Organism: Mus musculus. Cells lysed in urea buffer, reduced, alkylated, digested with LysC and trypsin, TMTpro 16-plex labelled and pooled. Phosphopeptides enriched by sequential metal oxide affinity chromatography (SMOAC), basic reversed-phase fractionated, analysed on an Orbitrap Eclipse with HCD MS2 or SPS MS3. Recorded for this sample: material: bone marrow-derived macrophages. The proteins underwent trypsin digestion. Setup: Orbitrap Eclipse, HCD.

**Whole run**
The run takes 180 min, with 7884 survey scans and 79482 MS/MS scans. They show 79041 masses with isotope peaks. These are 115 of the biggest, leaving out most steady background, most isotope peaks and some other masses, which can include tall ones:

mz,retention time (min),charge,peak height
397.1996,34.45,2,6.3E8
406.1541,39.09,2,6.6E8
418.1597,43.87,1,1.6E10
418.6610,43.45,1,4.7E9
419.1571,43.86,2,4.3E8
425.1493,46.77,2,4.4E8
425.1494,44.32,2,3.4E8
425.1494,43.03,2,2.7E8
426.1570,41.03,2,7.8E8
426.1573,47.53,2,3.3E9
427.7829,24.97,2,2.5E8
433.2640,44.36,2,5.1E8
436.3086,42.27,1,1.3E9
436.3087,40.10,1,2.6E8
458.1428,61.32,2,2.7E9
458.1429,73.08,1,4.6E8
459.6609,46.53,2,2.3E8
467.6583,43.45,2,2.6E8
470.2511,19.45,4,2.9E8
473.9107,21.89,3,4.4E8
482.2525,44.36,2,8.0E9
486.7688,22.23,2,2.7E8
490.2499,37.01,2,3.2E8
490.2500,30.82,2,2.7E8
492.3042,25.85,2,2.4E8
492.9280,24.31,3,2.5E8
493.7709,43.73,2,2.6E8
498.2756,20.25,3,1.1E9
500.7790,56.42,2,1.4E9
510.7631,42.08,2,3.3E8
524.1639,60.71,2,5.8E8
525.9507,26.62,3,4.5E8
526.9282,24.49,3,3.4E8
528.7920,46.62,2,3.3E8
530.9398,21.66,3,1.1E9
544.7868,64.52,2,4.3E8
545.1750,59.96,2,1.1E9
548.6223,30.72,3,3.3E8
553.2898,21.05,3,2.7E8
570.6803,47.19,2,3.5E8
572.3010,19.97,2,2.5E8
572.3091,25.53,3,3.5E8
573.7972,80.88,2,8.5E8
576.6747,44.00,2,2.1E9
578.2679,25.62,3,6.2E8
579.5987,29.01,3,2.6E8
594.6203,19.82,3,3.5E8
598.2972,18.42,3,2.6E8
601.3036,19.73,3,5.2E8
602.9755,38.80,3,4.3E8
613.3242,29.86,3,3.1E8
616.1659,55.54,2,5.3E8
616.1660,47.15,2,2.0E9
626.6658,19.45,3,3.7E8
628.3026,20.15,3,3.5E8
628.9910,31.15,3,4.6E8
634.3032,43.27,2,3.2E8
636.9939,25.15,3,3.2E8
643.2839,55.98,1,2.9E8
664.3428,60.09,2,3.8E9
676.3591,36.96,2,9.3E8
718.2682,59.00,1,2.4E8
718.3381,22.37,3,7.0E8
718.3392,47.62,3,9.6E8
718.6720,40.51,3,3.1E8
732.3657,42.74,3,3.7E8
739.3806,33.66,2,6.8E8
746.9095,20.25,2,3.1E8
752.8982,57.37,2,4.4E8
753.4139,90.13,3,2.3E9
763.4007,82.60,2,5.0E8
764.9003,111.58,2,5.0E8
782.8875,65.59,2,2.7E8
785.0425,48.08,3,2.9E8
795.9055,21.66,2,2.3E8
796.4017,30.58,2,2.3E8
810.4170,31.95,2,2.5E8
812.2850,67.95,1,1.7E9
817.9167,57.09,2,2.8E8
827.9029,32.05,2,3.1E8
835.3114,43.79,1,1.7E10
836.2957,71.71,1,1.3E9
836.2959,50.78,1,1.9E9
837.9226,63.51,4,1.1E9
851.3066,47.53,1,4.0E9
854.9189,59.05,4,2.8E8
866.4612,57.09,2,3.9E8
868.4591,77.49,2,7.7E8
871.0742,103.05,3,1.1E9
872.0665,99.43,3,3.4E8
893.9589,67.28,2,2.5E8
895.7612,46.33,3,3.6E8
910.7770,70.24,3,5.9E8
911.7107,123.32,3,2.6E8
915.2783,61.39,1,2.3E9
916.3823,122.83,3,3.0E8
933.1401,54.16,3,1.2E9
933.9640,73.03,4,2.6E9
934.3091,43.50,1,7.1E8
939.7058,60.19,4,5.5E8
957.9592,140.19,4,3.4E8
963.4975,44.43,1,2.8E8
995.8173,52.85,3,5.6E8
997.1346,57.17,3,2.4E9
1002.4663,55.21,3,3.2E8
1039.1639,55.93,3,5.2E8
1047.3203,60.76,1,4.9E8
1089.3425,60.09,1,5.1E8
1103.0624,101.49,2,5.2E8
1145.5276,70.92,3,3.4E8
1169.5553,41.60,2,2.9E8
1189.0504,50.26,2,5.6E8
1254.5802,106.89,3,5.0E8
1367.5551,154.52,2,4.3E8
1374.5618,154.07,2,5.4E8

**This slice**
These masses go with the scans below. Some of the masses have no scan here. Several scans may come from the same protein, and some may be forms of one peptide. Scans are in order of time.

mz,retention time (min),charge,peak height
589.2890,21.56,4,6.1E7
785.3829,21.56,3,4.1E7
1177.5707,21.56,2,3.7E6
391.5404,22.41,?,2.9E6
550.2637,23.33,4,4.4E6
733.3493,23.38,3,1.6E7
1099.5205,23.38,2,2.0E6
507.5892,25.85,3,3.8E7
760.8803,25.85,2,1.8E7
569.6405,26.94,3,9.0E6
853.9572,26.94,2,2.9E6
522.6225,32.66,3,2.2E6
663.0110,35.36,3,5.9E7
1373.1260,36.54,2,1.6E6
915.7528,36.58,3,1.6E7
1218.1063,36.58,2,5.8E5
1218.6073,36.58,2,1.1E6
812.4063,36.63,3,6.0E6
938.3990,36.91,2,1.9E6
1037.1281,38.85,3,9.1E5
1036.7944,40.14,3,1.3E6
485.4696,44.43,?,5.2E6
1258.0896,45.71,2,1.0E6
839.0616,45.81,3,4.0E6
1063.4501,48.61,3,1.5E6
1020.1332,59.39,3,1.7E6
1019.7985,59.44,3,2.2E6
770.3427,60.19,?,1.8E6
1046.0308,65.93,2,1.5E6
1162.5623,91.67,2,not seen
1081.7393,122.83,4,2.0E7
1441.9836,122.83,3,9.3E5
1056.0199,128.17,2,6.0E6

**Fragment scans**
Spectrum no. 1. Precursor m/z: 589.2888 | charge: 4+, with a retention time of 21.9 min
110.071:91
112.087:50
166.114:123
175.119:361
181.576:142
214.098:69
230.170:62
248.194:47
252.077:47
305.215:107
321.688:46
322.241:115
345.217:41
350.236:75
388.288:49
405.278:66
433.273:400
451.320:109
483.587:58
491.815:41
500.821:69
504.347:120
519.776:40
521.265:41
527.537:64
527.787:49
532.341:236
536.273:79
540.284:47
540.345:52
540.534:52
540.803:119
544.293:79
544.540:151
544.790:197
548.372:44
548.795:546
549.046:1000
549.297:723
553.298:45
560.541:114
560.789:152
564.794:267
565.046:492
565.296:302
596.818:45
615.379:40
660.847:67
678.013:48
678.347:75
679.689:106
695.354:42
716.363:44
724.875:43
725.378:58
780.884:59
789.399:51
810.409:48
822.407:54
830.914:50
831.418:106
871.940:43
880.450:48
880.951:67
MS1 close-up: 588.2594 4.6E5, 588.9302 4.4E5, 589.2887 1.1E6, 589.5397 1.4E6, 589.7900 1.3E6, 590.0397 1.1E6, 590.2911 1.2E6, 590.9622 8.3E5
First choice: [TMTpro]-QVM[Oxidation]EQQHRQES[Phospho]LERR
Confidence in the match: confident
Protein: Ena/VASP-like protein (Evl, P70429)
Matched peaks: {"immonium H": 110.071, "immonium R-NH3": 112.087, "y2 2+": 166.114, "y1": 175.119, "tag ion": 305.215, "y5-H3PO4 2+": 321.688, "a1": 405.278, "b1": 433.273, "a2": 504.347, "b2": 532.341, "p-H3PO4 4+": 564.794, "p-H3PO4 4+ isotope": 565.046, "p-H3PO4 4+ 2nd isotope": 565.296, "y9-H3PO4 2+": 596.818, "b3-CH4SO": 615.379, "y10-H3PO4 2+": 660.847, "y11-H3PO4 2+": 724.875, "y11-H3PO4 2+ isotope": 725.378, "y12-H3PO4 2+": 789.399}

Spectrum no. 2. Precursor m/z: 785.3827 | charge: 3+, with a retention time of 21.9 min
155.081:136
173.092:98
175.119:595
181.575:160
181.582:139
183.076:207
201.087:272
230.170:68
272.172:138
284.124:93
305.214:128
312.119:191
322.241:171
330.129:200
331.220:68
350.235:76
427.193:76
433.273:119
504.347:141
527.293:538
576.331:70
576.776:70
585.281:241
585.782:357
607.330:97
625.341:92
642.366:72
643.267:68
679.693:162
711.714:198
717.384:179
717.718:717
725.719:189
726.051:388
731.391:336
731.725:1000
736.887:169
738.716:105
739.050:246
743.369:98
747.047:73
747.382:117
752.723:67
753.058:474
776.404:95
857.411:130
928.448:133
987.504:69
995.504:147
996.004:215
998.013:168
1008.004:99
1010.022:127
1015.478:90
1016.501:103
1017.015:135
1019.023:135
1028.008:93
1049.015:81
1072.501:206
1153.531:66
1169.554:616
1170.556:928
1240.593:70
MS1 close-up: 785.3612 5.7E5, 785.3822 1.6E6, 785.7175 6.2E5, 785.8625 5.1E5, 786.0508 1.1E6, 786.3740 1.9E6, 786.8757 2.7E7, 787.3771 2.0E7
First choice: [TMTpro]-QVM[Oxidation]EQQHRQES[Phospho]LERR
Confidence in the match: probable
Protein: Ena/VASP-like protein (Evl, P70429)
Matched peaks: {"y1": 175.119, "tag ion": 305.214, "y2": 331.220, "b1": 433.273, "a2": 504.347, "y5-H3PO4": 642.366, "p-H3PO4 3+": 752.723}

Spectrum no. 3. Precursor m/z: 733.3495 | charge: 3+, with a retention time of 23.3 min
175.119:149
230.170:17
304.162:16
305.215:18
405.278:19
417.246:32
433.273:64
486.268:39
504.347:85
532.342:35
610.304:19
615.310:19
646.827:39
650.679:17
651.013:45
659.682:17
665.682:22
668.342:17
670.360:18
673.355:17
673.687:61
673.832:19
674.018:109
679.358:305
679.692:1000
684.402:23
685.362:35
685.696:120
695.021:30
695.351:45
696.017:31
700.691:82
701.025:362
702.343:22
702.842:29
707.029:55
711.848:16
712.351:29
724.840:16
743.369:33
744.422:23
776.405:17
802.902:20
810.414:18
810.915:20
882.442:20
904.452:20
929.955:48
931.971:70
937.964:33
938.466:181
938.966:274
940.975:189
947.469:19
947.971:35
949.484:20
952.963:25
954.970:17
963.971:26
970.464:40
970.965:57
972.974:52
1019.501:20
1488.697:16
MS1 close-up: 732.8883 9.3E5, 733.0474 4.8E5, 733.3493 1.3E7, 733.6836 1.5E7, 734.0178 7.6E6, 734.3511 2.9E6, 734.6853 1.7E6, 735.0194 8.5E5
Against scan 1, this peptide measures about 156.10 Da lighter. Recurring here: that scan's b1, b2 and y1.
First choice: [TMTpro]-QVM[Oxidation]EQQHRQES[Phospho]LER
Confidence in the match: confident
Protein: Ena/VASP-like protein (Evl, P70429)
Matched peaks: {"y1": 175.119, "y2": 304.162, "tag ion": 305.215, "a1": 405.278, "y3": 417.246, "b1": 433.273, "y4-H3PO4": 486.268, "a2": 504.347, "b2": 532.342, "y5-H3PO4": 615.310, "y10-H3PO4 2+": 646.827, "b8 2+": 679.358, "p-H3PO4 3+": 700.691, "b4-CH4SO": 744.422}

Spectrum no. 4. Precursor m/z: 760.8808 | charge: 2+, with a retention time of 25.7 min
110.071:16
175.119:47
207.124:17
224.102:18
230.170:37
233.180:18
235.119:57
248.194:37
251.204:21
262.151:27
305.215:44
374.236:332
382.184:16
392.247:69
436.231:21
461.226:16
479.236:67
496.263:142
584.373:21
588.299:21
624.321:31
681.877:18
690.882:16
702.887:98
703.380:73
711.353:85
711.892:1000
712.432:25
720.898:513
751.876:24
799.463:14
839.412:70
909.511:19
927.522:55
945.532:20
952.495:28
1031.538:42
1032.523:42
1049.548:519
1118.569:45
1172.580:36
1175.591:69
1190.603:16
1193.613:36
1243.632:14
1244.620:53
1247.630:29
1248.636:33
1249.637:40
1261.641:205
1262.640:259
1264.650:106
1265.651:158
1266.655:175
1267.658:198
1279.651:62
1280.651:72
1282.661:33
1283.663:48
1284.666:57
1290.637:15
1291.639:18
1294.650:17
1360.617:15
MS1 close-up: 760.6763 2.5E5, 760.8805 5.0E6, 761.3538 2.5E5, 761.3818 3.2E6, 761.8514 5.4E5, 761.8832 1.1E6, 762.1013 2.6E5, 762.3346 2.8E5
First choice: [TMTpro]-S[Phospho]PLQSQPHSR
Confidence in the match: confident
Protein: Ena/VASP-like protein (Evl, P70429)
Matched peaks: {"immonium H": 110.071, "y1": 175.119, "int PH-CO": 207.124, "int PH": 235.119, "y2": 262.151, "tag ion": 305.215, "y3-NH3": 382.184, "y4-NH3": 479.236, "y4": 496.263, "b3-H3PO4": 584.373, "y5": 624.321, "y6": 711.353, "p-H3PO4 2+": 711.892, "b4-H3PO4": 712.432, "p-H2O 2+": 751.876, "b5-H3PO4": 799.463, "y7": 839.412, "b6-H3PO4": 927.522, "y8": 952.495, "y9-H2O": 1031.538, "y9-NH3": 1032.523, "y9": 1049.548}

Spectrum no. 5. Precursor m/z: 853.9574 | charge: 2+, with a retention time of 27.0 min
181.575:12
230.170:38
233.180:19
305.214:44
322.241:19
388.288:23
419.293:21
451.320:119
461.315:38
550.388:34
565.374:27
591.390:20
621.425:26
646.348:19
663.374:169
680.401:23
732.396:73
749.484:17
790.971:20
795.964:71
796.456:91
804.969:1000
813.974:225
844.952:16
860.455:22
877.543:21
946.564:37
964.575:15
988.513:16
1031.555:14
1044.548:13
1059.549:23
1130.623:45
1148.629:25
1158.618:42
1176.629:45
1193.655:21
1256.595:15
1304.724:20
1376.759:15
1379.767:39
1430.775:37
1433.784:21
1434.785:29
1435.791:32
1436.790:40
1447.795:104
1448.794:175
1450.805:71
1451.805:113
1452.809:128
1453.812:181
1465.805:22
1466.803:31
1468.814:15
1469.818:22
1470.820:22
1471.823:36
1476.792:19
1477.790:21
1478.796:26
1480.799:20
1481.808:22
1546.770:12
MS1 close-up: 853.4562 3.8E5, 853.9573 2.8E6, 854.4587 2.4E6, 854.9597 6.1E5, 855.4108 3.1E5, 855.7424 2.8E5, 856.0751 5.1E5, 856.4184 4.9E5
First choice: [TMTpro]-RSDS[Phospho]QQAVK[TMTpro]
Confidence in the match: confident
Protein: Sorting nexin-17 (Snx17, Q8BVL3)
Matched peaks: {"tag ion": 305.214, "y1": 451.320, "b1": 461.315, "y2": 550.388, "y3": 621.425, "b3-NH3": 646.348, "b3": 663.374, "b4-H3PO4": 732.396, "y4": 749.484, "p-H3PO4 2+": 804.969, "p-H2O 2+": 844.952, "b5-H3PO4": 860.455, "y5": 877.543, "y6-H3PO4": 946.564, "b6-H3PO4": 988.513, "y6": 1044.548, "b7-H3PO4": 1059.549, "y8-H3PO4": 1148.629, "b8-H3PO4": 1158.618, "b8": 1256.595}

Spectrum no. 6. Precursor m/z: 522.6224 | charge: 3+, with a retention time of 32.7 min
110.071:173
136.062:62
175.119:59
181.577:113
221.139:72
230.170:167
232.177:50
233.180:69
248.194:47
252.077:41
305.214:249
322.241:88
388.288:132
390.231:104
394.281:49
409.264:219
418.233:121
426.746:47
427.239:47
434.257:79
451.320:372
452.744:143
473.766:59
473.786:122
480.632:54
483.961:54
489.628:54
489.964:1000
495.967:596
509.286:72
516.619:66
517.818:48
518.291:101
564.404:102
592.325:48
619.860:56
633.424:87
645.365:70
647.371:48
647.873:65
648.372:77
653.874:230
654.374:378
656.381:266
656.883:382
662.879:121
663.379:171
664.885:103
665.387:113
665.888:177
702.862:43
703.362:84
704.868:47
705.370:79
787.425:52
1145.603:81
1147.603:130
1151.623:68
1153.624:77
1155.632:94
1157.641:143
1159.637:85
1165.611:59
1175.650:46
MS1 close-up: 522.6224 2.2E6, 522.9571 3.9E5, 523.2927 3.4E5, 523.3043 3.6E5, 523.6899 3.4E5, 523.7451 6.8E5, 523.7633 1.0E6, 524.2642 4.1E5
First choice: [TMTpro]-EGTSRS[Phospho]LK[TMTpro]
Confidence in the match: probable
Protein: Receptor expression-enhancing protein 4 (Reep4, Q8K072)
Matched peaks: {"tag ion": 305.214, "b5 2+": 418.233, "b1": 434.257, "y1": 451.320, "b6-H3PO4 2+": 452.744, "p-H3PO4 3+": 489.964, "b7-H3PO4 2+": 509.286, "p-H2O 3+": 516.619, "y7-H3PO4 2+": 517.818, "y2": 564.404, "b3": 592.325, "y3-H3PO4": 633.424}

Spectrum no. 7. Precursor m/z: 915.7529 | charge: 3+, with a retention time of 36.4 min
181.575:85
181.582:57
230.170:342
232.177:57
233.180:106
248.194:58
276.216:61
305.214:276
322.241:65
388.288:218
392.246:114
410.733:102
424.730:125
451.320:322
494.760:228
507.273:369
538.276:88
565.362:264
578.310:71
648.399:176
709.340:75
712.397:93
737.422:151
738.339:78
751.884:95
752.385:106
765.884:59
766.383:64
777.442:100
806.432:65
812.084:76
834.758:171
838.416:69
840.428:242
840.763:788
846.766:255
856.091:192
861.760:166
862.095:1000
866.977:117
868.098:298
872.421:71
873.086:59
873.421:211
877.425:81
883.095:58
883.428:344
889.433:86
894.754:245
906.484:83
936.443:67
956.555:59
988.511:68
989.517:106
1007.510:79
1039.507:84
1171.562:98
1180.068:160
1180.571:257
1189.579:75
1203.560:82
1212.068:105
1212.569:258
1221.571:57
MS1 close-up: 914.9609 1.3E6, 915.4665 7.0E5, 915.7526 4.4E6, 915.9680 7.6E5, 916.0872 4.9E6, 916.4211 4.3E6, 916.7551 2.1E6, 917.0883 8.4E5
First choice: [TMTpro]-SDANRAS[Phospho]SGGGGGGLM[Oxidation]EEM[Oxidation]NK[TMTpro]
Confidence in the match: probable
Protein: Ena/VASP-like protein (Evl, P70429)
Matched peaks: {"tag ion": 305.214, "b1": 392.246, "b5 2+": 424.730, "y1": 451.320, "b7-H3PO4 2+": 494.760, "b2": 507.273, "b8-H3PO4 2+": 538.276, "y2": 565.362, "b3": 578.310, "y3-CH4SO": 648.399, "b14-H3PO4 2+": 709.340, "y3": 712.397, "b15-H3PO4 2+": 765.884, "b15-H3PO4 2+ isotope": 766.383, "y4-CH4SO": 777.442, "p-H3PO4 3+": 883.095, "y5-CH4SO": 906.484, "b7-H3PO4": 988.511, "b10-H3PO4": 1189.579}

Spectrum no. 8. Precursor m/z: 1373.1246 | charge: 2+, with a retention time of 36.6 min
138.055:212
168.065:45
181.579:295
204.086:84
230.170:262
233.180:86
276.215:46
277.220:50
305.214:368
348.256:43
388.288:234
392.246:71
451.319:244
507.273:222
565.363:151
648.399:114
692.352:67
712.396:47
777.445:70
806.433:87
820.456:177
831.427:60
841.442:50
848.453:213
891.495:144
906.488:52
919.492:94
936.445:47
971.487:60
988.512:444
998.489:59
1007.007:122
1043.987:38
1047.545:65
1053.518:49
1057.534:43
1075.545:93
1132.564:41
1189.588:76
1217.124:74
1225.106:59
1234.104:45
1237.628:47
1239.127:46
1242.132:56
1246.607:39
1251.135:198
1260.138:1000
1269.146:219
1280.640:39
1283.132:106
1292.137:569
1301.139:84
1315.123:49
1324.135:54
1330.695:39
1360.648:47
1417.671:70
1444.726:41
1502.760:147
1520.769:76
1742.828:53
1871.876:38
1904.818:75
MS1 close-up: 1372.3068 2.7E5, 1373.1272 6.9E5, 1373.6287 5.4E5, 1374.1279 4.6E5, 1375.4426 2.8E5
Same neutral mass as scan 7, in a different charge state and at about the same time. The peaks in common include that scan's b1, b2, y1, y2 and y3.
First choice: [TMTpro]-SDANRAS[Phospho]SGGGGGGLM[Oxidation]EEM[Oxidation]NK[TMTpro]
Confidence in the match: likely
Other candidates: [TMTpro]-SDANRASS[Phospho]GGGGGGLM[Oxidation]EEM[Oxidation]NK[TMTpro] (unlikely)
Same sequence; the site is what is uncertain.
Protein: Ena/VASP-like protein (Evl, P70429)
Matched peaks for the leading candidate: {"tag ion": 305.214, "b1": 392.246, "y1": 451.319, "b2": 507.273, "y2": 565.363, "y3-CH4SO": 648.399, "b4": 692.352, "y3": 712.396, "y4-CH4SO": 777.445, "a5": 820.456, "b5-NH3": 831.427, "y4": 841.442, "b5": 848.453, "a6": 891.495, "y5-CH4SO": 906.488, "b6": 919.492, "b7-H3PO4": 988.512, "y6-CH4SO": 1053.518, "b8-H3PO4": 1075.545, "b9-H3PO4": 1132.564, "b10-H3PO4": 1189.588, "b11-H3PO4": 1246.607, "y9-CH4SO": 1280.640, "p-H3PO4 2+": 1324.135, "b13-H3PO4": 1360.648, "b14-H3PO4": 1417.671, "b17": 1904.818}

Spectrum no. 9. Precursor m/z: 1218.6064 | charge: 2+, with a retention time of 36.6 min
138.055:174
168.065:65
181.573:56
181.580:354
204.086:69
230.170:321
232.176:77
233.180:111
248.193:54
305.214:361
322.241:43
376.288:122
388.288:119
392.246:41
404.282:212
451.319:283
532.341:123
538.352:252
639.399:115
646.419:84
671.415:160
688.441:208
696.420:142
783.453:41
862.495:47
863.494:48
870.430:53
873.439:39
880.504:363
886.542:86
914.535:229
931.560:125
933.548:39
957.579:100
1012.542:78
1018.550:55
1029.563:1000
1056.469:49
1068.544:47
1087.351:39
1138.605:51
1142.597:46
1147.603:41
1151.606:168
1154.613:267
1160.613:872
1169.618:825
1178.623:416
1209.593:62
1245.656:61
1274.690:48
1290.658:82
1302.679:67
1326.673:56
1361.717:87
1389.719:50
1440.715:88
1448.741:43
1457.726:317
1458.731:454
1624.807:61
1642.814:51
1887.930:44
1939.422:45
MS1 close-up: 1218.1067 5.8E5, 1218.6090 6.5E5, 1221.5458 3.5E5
First choice: [TMTpro]-VQRPEDASGGSS[Phospho]PSGTSK[TMTpro] isolated at M+1
Confidence in the match: likely
Other candidates: [TMTpro]-VQRPEDAS[Phospho]GGSSPSGTSK[TMTpro] isolated at M+1 (unlikely); [TMTpro]-VQRPEDASGGS[Phospho]SPSGTSK[TMTpro] isolated at M+1 (unlikely)
Same sequence; the site is what is uncertain.
Protein: Ena/VASP-like protein (Evl, P70429)
Matched peaks for the leading candidate: {"tag ion": 305.214, "a1": 376.288, "b1": 404.282, "y1": 451.319, "b2": 532.341, "y2": 538.352, "y3": 639.399, "b3-NH3": 671.415, "b3": 688.441, "y4": 696.420, "y5": 783.453, "y6-H2O": 862.495, "y6-H2O isotope": 863.494, "y6": 880.504, "a5": 886.542, "b5": 914.535, "b6-NH3": 1012.542, "b6": 1029.563, "b8-H2O": 1169.618, "p-NH3 2+": 1209.593, "b12-H3PO4": 1457.726, "b12-H3PO4 isotope": 1458.731}

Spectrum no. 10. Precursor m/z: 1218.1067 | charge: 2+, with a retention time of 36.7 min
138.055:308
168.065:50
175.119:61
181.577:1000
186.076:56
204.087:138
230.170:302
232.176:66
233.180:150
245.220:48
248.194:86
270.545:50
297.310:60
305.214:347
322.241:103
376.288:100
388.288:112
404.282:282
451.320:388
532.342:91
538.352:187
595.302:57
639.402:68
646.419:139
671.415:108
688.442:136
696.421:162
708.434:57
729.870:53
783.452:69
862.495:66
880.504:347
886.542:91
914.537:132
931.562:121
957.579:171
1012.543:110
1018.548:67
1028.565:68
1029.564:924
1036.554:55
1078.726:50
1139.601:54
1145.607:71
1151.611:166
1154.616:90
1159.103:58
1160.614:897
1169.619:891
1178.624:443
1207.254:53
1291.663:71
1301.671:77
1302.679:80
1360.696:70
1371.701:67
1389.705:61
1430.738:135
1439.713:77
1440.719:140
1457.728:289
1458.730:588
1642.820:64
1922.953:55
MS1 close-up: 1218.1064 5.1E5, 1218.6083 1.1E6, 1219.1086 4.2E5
First choice: [TMTpro]-VQRPEDASGGSS[Phospho]PSGTSK[TMTpro]
Confidence in the match: probable
Other candidates: [TMTpro]-VQRPEDASGGS[Phospho]SPSGTSK[TMTpro] (unlikely)
Same sequence; the site is what is uncertain.
Protein: Ena/VASP-like protein (Evl, P70429)
Matched peaks for the leading candidate: {"tag ion": 305.214, "a1": 376.288, "b1": 404.282, "y1": 451.320, "b2": 532.342, "y2": 538.352, "y3": 639.402, "b3-NH3": 671.415, "b3": 688.442, "y4": 696.421, "y5": 783.452, "y6-H2O": 862.495, "y6": 880.504, "a5": 886.542, "b5": 914.537, "b6-NH3": 1012.543, "b6": 1029.564, "y8-H3PO4": 1036.554, "b8-H2O": 1169.619, "b10": 1301.671, "b10 isotope": 1302.679, "b12-H3PO4": 1457.728}

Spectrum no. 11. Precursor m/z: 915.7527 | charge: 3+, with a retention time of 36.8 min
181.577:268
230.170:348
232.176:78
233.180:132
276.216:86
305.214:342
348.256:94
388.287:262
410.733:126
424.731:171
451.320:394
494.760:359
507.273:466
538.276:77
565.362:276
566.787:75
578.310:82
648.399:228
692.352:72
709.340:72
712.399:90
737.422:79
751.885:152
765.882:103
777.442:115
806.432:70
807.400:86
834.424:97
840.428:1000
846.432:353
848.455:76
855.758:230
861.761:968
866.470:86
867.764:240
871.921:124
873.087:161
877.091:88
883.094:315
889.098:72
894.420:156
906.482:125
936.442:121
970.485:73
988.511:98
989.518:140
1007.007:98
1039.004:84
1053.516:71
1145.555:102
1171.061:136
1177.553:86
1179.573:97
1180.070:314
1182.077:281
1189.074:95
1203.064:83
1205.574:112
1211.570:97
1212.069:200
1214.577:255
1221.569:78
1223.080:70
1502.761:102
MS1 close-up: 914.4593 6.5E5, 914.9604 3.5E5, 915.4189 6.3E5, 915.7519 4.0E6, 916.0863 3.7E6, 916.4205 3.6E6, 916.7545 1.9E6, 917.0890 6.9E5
Same precursor as scan 7 and at about the same time. Shared peaks include scan 7's b2, b3, b5 2+, y1, y2 and y3.
First choice: [TMTpro]-SDANRAS[Phospho]SGGGGGGLM[Oxidation]EEM[Oxidation]NK[TMTpro]
Confidence in the match: probable
Protein: Ena/VASP-like protein (Evl, P70429)
Matched peaks: {"tag ion": 305.214, "b5 2+": 424.731, "y1": 451.320, "b7-H3PO4 2+": 494.760, "b2": 507.273, "b8-H3PO4 2+": 538.276, "y2": 565.362, "b9-H3PO4 2+": 566.787, "b3": 578.310, "y3-CH4SO": 648.399, "b4": 692.352, "b14-H3PO4 2+": 709.340, "y3": 712.399, "b15-H3PO4 2+": 765.882, "y4-CH4SO": 777.442, "b5": 848.455, "p-H3PO4 3+": 883.094, "p-CH4SO 3+": 894.420, "y5-CH4SO": 906.482, "y5": 970.485, "b7-H3PO4": 988.511, "y6-CH4SO": 1053.516}

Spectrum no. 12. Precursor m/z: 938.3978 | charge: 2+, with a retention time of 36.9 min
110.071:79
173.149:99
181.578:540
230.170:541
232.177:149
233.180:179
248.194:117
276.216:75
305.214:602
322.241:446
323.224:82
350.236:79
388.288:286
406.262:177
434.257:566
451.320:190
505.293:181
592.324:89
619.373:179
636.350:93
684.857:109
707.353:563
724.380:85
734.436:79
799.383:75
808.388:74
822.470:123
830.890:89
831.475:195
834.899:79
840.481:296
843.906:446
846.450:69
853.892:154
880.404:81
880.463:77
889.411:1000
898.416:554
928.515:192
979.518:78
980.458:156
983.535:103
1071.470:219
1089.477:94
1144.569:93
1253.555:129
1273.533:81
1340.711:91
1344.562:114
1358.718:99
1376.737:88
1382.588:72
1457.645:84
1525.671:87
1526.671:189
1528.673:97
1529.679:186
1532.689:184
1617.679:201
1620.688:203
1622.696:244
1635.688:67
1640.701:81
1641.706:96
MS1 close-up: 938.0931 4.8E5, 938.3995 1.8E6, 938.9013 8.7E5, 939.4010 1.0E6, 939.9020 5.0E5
First choice: [TMTpro]-EASDK[TMTpro]C[Carbamidomethyl]S[Phospho]C[Carbamidomethyl]C[Carbamidomethyl]A
Confidence in the match: confident
Protein: Metallothionein-2 (Mt2, P02798)
Matched peaks: {"tag ion": 305.214, "a1": 406.262, "b1": 434.257, "b2": 505.293, "b3": 592.324, "b7-H3PO4 2+": 684.857, "b4": 707.353, "p-H3PO4 2+": 889.411, "y6-H3PO4": 1071.470, "y8-H3PO4": 1273.533, "y9-H3PO4": 1344.562}

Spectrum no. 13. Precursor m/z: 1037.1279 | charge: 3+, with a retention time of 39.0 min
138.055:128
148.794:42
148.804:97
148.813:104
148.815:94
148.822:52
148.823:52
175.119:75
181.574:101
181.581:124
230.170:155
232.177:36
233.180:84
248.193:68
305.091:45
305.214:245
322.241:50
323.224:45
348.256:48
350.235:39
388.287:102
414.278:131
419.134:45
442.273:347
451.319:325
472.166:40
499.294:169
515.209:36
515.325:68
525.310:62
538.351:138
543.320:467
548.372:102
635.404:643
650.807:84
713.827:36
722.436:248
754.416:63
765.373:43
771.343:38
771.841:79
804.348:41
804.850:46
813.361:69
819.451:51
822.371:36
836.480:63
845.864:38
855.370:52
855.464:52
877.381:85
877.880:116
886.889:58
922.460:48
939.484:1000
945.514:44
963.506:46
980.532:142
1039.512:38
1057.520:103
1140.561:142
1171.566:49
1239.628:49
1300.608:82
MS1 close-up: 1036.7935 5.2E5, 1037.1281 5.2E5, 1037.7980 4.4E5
First choice: [TMTpro]-HTPNTSDNEGS[Phospho]DTEVC[Carbamidomethyl]GSNSPSK[TMTpro] isolated at M+1
Confidence in the match: confident
Protein: PDZ domain-containing protein 8 (Pdzd8, B9EJ80)
Matched peaks: {"int C[Carbamidomethyl]GS": 305.091, "tag ion": 305.214, "a1": 414.278, "int C[Carbamidomethyl]GSN": 419.134, "b1": 442.273, "y1": 451.319, "int PNTSD": 515.209, "a2": 515.325, "b2-H2O": 525.310, "y2": 538.351, "b2": 543.320, "y3": 635.404, "b9 2+": 650.807, "b11-H3PO4 2+": 713.827, "y4": 722.436, "b4": 754.416, "b12-H3PO4 2+": 771.343, "b12-H3PO4 2+ isotope": 771.841, "y5-NH3": 819.451, "y5": 836.480, "b5": 855.464, "y7-NH3": 963.506, "y7": 980.532, "b7-H2O": 1039.512, "b7": 1057.520, "y8": 1140.561, "b8": 1171.566, "y9": 1239.628, "b9": 1300.608}

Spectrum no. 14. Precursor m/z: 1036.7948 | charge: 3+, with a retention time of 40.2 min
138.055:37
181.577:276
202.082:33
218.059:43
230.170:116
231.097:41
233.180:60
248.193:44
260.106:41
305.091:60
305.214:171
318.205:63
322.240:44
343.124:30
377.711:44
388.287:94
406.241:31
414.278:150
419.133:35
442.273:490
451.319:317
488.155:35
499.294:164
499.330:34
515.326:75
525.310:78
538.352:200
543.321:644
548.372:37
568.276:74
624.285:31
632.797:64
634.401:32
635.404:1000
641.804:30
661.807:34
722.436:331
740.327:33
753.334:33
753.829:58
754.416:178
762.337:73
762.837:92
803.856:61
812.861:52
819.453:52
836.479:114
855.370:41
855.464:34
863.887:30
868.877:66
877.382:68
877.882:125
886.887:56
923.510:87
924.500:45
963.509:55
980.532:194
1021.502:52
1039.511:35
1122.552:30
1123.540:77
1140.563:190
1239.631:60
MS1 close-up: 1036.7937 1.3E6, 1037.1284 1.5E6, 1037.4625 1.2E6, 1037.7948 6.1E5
First choice: [TMTpro]-HTPNTS[Phospho]DNEGSDTEVC[Carbamidomethyl]GSNSPSK[TMTpro]
Confidence in the match: probable
Other candidates: [TMTpro]-HTPNTSDNEGS[Phospho]DTEVC[Carbamidomethyl]GSNSPSK[TMTpro] (unlikely)
Same sequence; the site is what is uncertain.
Protein: PDZ domain-containing protein 8 (Pdzd8, B9EJ80)
Matched peaks for the leading candidate: {"int SN": 202.082, "int C[Carbamidomethyl]G": 218.059, "int TE": 231.097, "int VC[Carbamidomethyl]": 260.106, "int C[Carbamidomethyl]GS": 305.091, "tag ion": 305.214, "y3 2+": 318.205, "b4 2+": 377.711, "a1": 414.278, "int C[Carbamidomethyl]GSN": 419.133, "b1": 442.273, "y1": 451.319, "a2": 515.326, "b2-H2O": 525.310, "y2": 538.352, "b2": 543.321, "y3": 635.404, "b9-H3PO4 2+": 641.804, "y4": 722.436, "b4": 754.416, "y5-NH3": 819.453, "y5": 836.479, "b5": 855.464, "y6": 923.510, "y7-NH3": 963.509, "y7": 980.532, "b7-H3PO4": 1039.511, "y8-H2O": 1122.552, "y8-NH3": 1123.540, "y8": 1140.563, "y9": 1239.631}

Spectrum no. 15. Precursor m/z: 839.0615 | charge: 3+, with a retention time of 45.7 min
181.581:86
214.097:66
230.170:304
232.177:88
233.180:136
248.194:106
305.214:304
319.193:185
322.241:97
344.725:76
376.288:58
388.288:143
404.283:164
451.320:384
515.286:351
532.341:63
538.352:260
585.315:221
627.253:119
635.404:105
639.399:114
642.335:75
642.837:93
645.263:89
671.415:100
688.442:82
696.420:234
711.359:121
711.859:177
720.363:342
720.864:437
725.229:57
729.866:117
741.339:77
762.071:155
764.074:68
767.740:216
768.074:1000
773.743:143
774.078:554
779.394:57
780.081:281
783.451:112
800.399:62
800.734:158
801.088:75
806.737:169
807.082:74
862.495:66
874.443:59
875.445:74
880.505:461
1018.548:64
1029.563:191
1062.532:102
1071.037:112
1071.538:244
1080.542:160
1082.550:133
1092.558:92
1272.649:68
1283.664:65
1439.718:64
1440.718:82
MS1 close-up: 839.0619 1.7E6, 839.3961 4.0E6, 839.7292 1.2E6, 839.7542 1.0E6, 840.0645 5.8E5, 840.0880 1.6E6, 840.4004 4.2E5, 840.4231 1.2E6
Compared with scan 10, the neutral mass is about 79.96 Da heavier. Shared peaks include that scan's b3, b6, y1, y2, y3, y4, y5 and y6.
First choice: [TMTpro]-VQRPEDAS[Phospho]GGSS[Phospho]PSGTSK[TMTpro]
Confidence in the match: likely
Other candidates: [TMTpro]-VQRPEDAS[Phospho]GGS[Phospho]SPSGTSK[TMTpro] (unlikely)
Same sequence; the site is what is uncertain.
Protein: Ena/VASP-like protein (Evl, P70429)
Matched peaks for the leading candidate: {"tag ion": 305.214, "b3 2+": 344.725, "a1": 376.288, "b1": 404.283, "y1": 451.320, "b6 2+": 515.286, "b2": 532.341, "y2": 538.352, "b8-H3PO4 2+": 585.315, "y3": 639.399, "b10-H3PO4 2+": 642.335, "b10-H3PO4 2+ isotope": 642.837, "b3-NH3": 671.415, "b3": 688.442, "y4": 696.420, "y5": 783.451, "y6-H2O": 862.495, "y6": 880.505, "b6": 1029.563, "b10-H3PO4": 1283.664}

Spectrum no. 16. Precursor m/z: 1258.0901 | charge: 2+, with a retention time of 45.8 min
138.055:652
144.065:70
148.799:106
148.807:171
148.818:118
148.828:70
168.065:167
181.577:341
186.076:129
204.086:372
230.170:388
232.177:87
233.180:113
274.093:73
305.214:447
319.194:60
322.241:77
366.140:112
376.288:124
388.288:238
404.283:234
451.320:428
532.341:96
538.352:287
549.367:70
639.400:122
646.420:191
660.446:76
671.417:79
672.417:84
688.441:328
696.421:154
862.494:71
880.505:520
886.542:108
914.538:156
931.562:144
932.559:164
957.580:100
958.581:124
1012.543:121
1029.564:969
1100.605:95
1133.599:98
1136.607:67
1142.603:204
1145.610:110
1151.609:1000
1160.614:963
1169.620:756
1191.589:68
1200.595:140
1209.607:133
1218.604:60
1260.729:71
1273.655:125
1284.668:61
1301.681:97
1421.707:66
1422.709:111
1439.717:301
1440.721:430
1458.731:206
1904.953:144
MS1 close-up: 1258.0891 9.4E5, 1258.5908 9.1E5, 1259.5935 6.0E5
Relative to scan 10, this peptide measures about 79.97 Da heavier. Recurring here: that scan's b5, b6, b10, y1, y2, y3, y4 and y6.
First choice: [TMTpro]-VQRPEDASGGS[Phospho]S[Phospho]PSGTSK[TMTpro]
Confidence in the match: possible
Other candidates: [TMTpro]-VQRPEDAS[Phospho]GGSS[Phospho]PSGTSK[TMTpro] (unlikely)
Same sequence; the site is what is uncertain.
Protein: Ena/VASP-like protein (Evl, P70429)
Matched peaks for the leading candidate: {"tag ion": 305.214, "a1": 376.288, "b1": 404.283, "y1": 451.320, "b2": 532.341, "y2": 538.352, "y3": 639.400, "a3": 660.446, "b3-NH3": 671.417, "b3": 688.441, "y4": 696.421, "y6-H2O": 862.494, "y6": 880.505, "a5": 886.542, "b5": 914.538, "b6-NH3": 1012.543, "b6": 1029.564, "b7": 1100.605, "b8-H2O": 1169.620, "b10": 1301.681}

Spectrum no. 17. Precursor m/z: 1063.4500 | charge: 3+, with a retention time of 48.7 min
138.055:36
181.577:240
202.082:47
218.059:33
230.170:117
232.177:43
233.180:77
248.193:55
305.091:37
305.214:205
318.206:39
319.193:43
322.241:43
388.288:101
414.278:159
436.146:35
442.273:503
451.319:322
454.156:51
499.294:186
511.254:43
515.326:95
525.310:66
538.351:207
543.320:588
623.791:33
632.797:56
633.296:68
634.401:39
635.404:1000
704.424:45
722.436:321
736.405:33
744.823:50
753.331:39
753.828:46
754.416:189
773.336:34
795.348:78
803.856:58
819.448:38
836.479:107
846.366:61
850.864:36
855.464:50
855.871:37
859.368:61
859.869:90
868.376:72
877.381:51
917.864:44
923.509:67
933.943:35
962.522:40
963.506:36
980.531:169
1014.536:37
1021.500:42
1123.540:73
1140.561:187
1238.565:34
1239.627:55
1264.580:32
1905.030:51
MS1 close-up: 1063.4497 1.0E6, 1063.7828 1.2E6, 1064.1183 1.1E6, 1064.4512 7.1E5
Relative to scan 14, this peptide measures about 79.97 Da heavier. The peaks in common include that scan's y3, y3 2+, y4, y5, y6, y7, y8 and y9.
First choice: [TMTpro]-HTPNTS[Phospho]DNEGS[Phospho]DTEVC[Carbamidomethyl]GSNSPSK[TMTpro]
Confidence in the match: possible
Other candidates: [TMTpro]-HTPNTS[Phospho]DNEGSDT[Phospho]EVC[Carbamidomethyl]GSNSPSK[TMTpro] (unlikely); [TMTpro]-HTPNTSDNEGS[Phospho]DT[Phospho]EVC[Carbamidomethyl]GSNSPSK[TMTpro] (unlikely)
Same sequence; the site is what is uncertain.
Protein: PDZ domain-containing protein 8 (Pdzd8, B9EJ80)
Matched peaks for the leading candidate: {"int SN": 202.082, "int C[Carbamidomethyl]G": 218.059, "int C[Carbamidomethyl]GS": 305.091, "tag ion": 305.214, "y3 2+": 318.206, "a1": 414.278, "b1": 442.273, "y1": 451.319, "a2": 515.326, "b2-H2O": 525.310, "y2": 538.351, "b2": 543.320, "y3": 635.404, "y4-H2O": 704.424, "y4": 722.436, "b4-H2O": 736.405, "b4": 754.416, "y5-NH3": 819.448, "y5": 836.479, "b5": 855.464, "y6": 923.509, "y7-H2O": 962.522, "y7-NH3": 963.506, "y7": 980.531, "y8-NH3": 1123.540, "y8": 1140.561, "y9": 1239.627}

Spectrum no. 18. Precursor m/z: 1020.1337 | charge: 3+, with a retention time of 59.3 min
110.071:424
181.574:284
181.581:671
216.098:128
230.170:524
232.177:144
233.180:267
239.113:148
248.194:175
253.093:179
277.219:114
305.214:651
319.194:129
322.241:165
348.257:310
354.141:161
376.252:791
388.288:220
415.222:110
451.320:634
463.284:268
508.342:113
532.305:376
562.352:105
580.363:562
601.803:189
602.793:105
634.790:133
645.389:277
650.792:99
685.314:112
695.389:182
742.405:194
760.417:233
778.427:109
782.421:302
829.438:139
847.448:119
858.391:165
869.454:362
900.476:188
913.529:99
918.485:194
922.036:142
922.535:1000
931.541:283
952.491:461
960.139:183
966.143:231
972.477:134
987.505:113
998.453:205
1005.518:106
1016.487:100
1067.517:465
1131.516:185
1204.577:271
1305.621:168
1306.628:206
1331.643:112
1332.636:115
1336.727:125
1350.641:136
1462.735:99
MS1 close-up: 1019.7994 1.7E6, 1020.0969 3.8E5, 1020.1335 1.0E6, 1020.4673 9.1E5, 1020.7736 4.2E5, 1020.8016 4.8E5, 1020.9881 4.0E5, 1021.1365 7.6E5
First choice: [TMTpro]-ASS[Phospho]IDSASNTELQTHDM[Oxidation]SSDEK[TMTpro] isolated at M+1
Confidence in the match: probable
Protein: Lipopolysaccharide-responsive and beige-like anchor protein (Lrba, Q9ESE1)
Matched peaks: {"immonium H": 110.071, "int NT": 216.098, "int TH": 239.113, "int HD": 253.093, "tag ion": 305.214, "a1": 348.257, "int THD": 354.141, "b1": 376.252, "y1": 451.320, "b2": 463.284, "b3-H3PO4": 532.305, "y2-H2O": 562.352, "y2": 580.363, "y8-CH4SO 2+": 602.793, "y8 2+": 634.790, "b4-H3PO4": 645.389, "y9 2+": 685.314, "y3": 695.389, "b5-H3PO4": 760.417, "y4": 782.421, "b6-H3PO4": 847.448, "b5": 858.391, "y5": 869.454, "b7-H3PO4": 918.485, "y6-CH4SO": 952.491, "b7-H2O": 998.453, "b8-H3PO4": 1005.518, "y6": 1016.487, "y7-CH4SO": 1067.517, "y7": 1131.516, "y8-CH4SO": 1204.577, "y9-CH4SO": 1305.621, "y9-CH4SO isotope": 1306.628, "b12-H3PO4": 1462.735}

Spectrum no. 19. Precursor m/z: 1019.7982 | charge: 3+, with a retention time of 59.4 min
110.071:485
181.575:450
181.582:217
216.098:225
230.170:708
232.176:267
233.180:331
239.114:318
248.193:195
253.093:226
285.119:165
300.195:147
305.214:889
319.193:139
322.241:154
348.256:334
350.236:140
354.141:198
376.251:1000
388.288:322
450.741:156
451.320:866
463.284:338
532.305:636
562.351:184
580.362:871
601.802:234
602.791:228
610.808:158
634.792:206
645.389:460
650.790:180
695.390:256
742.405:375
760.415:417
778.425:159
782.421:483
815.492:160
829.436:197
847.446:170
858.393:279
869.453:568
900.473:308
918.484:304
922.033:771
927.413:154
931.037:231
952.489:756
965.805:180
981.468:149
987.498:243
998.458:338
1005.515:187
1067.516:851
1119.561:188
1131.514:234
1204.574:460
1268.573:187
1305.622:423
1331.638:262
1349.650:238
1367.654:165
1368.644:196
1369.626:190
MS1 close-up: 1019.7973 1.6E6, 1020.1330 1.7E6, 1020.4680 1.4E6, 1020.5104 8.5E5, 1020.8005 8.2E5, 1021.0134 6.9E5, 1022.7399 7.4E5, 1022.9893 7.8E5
First choice: [TMTpro]-ASS[Phospho]IDSASNTELQTHDM[Oxidation]SSDEK[TMTpro]
Confidence in the match: confident
Protein: Lipopolysaccharide-responsive and beige-like anchor protein (Lrba, Q9ESE1)
Matched peaks: {"immonium H": 110.071, "int NT": 216.098, "int TH": 239.114, "int HD": 253.093, "tag ion": 305.214, "a1": 348.256, "int THD": 354.141, "b1": 376.251, "y1": 451.320, "b2": 463.284, "b3-H3PO4": 532.305, "y2-H2O": 562.351, "y2": 580.362, "y8-CH4SO 2+": 602.791, "y8 2+": 634.792, "b4-H3PO4": 645.389, "y3": 695.390, "b5-H3PO4": 760.415, "y4": 782.421, "b6-H3PO4": 847.446, "b5": 858.393, "y5": 869.453, "b7-H3PO4": 918.484, "b6-H2O": 927.413, "y6-CH4SO": 952.489, "b7-H2O": 998.458, "b8-H3PO4": 1005.515, "y7-CH4SO": 1067.516, "b9-H3PO4": 1119.561, "y7": 1131.514, "y8-CH4SO": 1204.574, "y8": 1268.573, "y9-CH4SO": 1305.622, "b11-H3PO4": 1349.650, "y9": 1369.626}

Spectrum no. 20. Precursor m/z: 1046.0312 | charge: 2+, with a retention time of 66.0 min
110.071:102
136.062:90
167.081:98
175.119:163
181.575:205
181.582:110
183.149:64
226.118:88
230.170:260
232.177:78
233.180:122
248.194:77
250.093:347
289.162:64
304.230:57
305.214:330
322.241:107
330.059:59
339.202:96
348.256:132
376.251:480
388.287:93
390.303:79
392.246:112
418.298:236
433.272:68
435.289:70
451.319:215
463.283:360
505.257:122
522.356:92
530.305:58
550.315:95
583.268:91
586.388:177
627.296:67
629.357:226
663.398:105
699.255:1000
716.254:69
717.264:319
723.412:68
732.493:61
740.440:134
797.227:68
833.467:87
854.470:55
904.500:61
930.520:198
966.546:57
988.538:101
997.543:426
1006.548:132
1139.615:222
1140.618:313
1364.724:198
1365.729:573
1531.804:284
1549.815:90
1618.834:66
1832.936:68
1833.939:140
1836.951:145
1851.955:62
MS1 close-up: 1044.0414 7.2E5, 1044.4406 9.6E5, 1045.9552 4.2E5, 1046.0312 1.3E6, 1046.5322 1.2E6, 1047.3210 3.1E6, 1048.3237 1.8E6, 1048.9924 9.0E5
First choice: [TMTpro]-ASPS[Phospho]PQPSSQPLQINR
Confidence in the match: confident
Protein: Echinoderm microtubule-associated protein-like 4 (Eml4, Q3UMY5)
Matched peaks: {"y1": 175.119, "y2": 289.162, "tag ion": 305.214, "int QPL": 339.202, "a1": 348.256, "b1": 376.251, "a2": 435.289, "b2": 463.283, "y4": 530.305, "b4-H3PO4": 629.357, "y6-NH3": 723.412, "y6": 740.440, "b6-H3PO4": 854.470, "y10": 1139.615, "y10 isotope": 1140.618, "y12": 1364.724}

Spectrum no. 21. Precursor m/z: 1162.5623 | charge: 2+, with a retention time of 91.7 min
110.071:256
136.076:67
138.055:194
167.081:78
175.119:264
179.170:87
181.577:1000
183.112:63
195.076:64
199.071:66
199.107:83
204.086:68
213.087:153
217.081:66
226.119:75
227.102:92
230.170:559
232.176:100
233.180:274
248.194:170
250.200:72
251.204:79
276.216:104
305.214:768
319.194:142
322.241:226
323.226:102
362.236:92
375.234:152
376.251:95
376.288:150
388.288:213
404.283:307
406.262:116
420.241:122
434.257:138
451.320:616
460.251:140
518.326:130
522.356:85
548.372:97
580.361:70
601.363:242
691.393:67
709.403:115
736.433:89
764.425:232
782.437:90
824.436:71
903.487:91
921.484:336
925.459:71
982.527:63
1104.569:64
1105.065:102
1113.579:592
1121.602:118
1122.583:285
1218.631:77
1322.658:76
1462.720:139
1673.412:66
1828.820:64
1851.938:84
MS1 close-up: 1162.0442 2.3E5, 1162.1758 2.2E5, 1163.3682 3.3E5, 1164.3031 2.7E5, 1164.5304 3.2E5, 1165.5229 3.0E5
First choice: [TMTpro]-VNT[Phospho]YPEDSLPDEEK[TMTpro]
Confidence in the match: confident
Protein: Mitogen-activated protein kinase kinase kinase kinase 5 (Map4k5, Q8BPM2)
Matched peaks: {"immonium Y": 136.076, "tag ion": 305.214, "a1": 376.288, "b1": 404.283, "y1": 451.320, "b2": 518.326, "y2": 580.361, "b3-H3PO4": 601.363, "y3-H2O": 691.393, "y3": 709.403, "b4-H3PO4": 764.425, "y4": 824.436, "y5": 921.484, "y7-NH3": 1104.569, "p-H3PO4 2+": 1113.579, "y7": 1121.602, "y10": 1462.720}

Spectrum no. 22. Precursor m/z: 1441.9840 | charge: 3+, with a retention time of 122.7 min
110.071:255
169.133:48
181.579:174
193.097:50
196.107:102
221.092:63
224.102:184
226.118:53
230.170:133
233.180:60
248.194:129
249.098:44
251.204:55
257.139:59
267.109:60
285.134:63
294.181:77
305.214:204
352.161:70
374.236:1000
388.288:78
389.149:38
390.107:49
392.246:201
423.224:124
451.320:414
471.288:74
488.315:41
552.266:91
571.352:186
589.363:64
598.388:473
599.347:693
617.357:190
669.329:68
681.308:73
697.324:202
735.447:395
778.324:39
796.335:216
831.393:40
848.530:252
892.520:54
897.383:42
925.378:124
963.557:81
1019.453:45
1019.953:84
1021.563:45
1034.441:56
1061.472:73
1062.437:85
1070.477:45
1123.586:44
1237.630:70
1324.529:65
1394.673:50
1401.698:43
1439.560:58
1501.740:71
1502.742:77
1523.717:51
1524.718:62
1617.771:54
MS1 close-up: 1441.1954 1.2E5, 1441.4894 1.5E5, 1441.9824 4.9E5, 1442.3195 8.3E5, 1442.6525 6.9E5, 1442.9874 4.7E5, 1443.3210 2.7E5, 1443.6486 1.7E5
First choice: [TMTpro]-S[Phospho]PQPPVEEEDEHFDDTVVC[Carbamidomethyl]LDTYNC[Carbamidomethyl]DLHFK[TMTpro]
Confidence in the match: confident
Protein: Heterogeneous nuclear ribonucleoprotein U (Hnrnpu, Q8VEK3)
Matched peaks: {"immonium H": 110.071, "int PQ": 226.118, "int EH-H2O": 249.098, "int HF-CO": 257.139, "int EH": 267.109, "int HF": 285.134, "int PPV": 294.181, "tag ion": 305.214, "int C[Carbamidomethyl]LD": 389.149, "int NC[Carbamidomethyl]D": 390.107, "int PPVE": 423.224, "y1": 451.320, "b2-H3PO4": 471.288, "int PPVEE": 552.266, "y2": 598.388, "b3-H3PO4": 599.347, "a3": 669.329, "int PPVEEE": 681.308, "b3": 697.324, "y3": 735.447, "y4": 848.530, "b6-H3PO4": 892.520, "y5": 963.557, "b15-H3PO4 2+": 1019.453, "b15-H3PO4 2+ isotope": 1019.953, "b7-H3PO4": 1021.563, "y6": 1123.586, "y7": 1237.630, "b10-H3PO4": 1394.673, "y9": 1501.740, "y9 isotope": 1502.742, "b11-H3PO4": 1523.717, "b11-H3PO4 isotope": 1524.718}

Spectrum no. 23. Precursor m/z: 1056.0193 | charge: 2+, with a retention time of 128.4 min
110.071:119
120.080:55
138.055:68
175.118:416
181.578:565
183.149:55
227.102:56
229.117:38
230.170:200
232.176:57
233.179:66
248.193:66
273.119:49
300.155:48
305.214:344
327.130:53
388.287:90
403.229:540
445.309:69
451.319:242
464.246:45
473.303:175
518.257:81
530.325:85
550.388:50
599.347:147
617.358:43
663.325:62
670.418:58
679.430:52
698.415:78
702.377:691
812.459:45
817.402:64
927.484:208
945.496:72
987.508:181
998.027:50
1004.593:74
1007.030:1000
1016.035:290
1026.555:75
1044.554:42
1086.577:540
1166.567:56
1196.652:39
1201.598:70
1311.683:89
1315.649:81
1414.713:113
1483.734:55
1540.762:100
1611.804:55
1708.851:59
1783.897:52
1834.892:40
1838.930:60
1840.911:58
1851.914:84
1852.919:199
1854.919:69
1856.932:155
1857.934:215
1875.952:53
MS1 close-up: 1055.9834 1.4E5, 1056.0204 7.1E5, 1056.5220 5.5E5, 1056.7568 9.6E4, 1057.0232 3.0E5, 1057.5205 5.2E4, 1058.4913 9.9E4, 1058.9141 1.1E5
First choice: [TMTpro]-PAGS[Phospho]VNDVGLDALDLDR
Confidence in the match: confident
Protein: Ena/VASP-like protein (Evl, P70429)
Matched peaks: {"y1": 175.118, "int LD": 229.117, "y2-NH3": 273.119, "int LDA": 300.155, "tag ion": 305.214, "y3": 403.229, "a2": 445.309, "b2": 473.303, "y4": 518.257, "b3": 530.325, "b4-H3PO4": 599.347, "b5-H3PO4": 698.415, "y6": 702.377, "b6-H3PO4": 812.459, "y7": 817.402, "b7-H3PO4": 927.484, "y9": 987.508, "p-H3PO4 2+": 1007.030, "b8-H3PO4": 1026.555, "y10": 1086.577, "b10-H3PO4": 1196.652, "y11": 1201.598, "b11-H3PO4": 1311.683, "y12": 1315.649, "y13": 1414.713, "y14-H3PO4": 1483.734, "y15-H3PO4": 1540.762, "y16-H3PO4": 1611.804, "b16-H3PO4": 1838.930}

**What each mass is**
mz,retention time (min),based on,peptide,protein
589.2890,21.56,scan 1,[TMTpro]-QVM[Oxidation]EQQHRQES[Phospho]LERR,Evl
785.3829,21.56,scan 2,[TMTpro]-QVM[Oxidation]EQQHRQES[Phospho]LERR,Evl
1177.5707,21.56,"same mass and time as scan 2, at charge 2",[TMTpro]-QVM[Oxidation]EQQHRQES[Phospho]LERR,Evl
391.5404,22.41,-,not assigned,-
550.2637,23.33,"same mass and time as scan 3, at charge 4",[TMTpro]-QVM[Oxidation]EQQHRQES[Phospho]LER,Evl
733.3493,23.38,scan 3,[TMTpro]-QVM[Oxidation]EQQHRQES[Phospho]LER,Evl
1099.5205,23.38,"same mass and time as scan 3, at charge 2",[TMTpro]-QVM[Oxidation]EQQHRQES[Phospho]LER,Evl
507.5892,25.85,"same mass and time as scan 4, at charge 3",[TMTpro]-S[Phospho]PLQSQPHSR,Evl
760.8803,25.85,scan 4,[TMTpro]-S[Phospho]PLQSQPHSR,Evl
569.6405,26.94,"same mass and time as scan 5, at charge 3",[TMTpro]-RSDS[Phospho]QQAVK[TMTpro],Snx17
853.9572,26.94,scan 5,[TMTpro]-RSDS[Phospho]QQAVK[TMTpro],Snx17
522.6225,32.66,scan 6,[TMTpro]-EGTSRS[Phospho]LK[TMTpro],Reep4
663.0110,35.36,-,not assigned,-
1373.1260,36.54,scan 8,[TMTpro]-SDANRAS[Phospho]SGGGGGGLM[Oxidation]EEM[Oxidation]NK[TMTpro] (site uncertain),Evl
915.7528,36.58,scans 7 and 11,[TMTpro]-SDANRAS[Phospho]SGGGGGGLM[Oxidation]EEM[Oxidation]NK[TMTpro],Evl
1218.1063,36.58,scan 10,[TMTpro]-VQRPEDASGGSS[Phospho]PSGTSK[TMTpro] (site uncertain),Evl
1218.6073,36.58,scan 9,[TMTpro]-VQRPEDASGGSS[Phospho]PSGTSK[TMTpro] isolated at M+1 (site uncertain),Evl
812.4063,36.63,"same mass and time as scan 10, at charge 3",[TMTpro]-VQRPEDASGGSS[Phospho]PSGTSK[TMTpro] (site uncertain),Evl
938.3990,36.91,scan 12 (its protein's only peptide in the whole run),[TMTpro]-EASDK[TMTpro]C[Carbamidomethyl]S[Phospho]C[Carbamidomethyl]C[Carbamidomethyl]A,Mt2 (rests on one peptide)
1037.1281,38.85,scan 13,[TMTpro]-HTPNTSDNEGS[Phospho]DTEVC[Carbamidomethyl]GSNSPSK[TMTpro] isolated at M+1,Pdzd8
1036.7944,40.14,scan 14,[TMTpro]-HTPNTS[Phospho]DNEGSDTEVC[Carbamidomethyl]GSNSPSK[TMTpro] (site uncertain),Pdzd8
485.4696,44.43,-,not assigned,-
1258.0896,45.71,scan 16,[TMTpro]-VQRPEDASGGS[Phospho]S[Phospho]PSGTSK[TMTpro] (site uncertain),Evl
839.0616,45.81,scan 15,[TMTpro]-VQRPEDAS[Phospho]GGSS[Phospho]PSGTSK[TMTpro] (site uncertain),Evl
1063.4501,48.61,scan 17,[TMTpro]-HTPNTS[Phospho]DNEGS[Phospho]DTEVC[Carbamidomethyl]GSNSPSK[TMTpro] (site uncertain),Pdzd8
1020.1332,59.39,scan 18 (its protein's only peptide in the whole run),[TMTpro]-ASS[Phospho]IDSASNTELQTHDM[Oxidation]SSDEK[TMTpro] isolated at M+1,Lrba (rests on one peptide)
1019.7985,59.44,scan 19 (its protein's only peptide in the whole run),[TMTpro]-ASS[Phospho]IDSASNTELQTHDM[Oxidation]SSDEK[TMTpro],Lrba (rests on one peptide)
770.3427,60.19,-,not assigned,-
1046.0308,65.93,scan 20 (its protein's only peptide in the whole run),[TMTpro]-ASPS[Phospho]PQPSSQPLQINR,Eml4 (rests on one peptide)
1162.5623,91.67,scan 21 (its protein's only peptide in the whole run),[TMTpro]-VNT[Phospho]YPEDSLPDEEK[TMTpro],Map4k5 (rests on one peptide)
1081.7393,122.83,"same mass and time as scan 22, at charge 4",[TMTpro]-S[Phospho]PQPPVEEEDEHFDDTVVC[Carbamidomethyl]LDTYNC[Carbamidomethyl]DLHFK[TMTpro],Hnrnpu
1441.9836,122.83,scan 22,[TMTpro]-S[Phospho]PQPPVEEEDEHFDDTVVC[Carbamidomethyl]LDTYNC[Carbamidomethyl]DLHFK[TMTpro],Hnrnpu
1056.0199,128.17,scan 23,[TMTpro]-PAGS[Phospho]VNDVGLDALDLDR,Evl

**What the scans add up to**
- Scans 1, 2, 3, 4, 7, 8, 9, 10, 11, 15, 16 and 23: 6 peptides of Ena/VASP-like protein (Evl, P70429). These scans cover residues 140-154, 233-271, 352-361 and 364-380 of its 414 residues.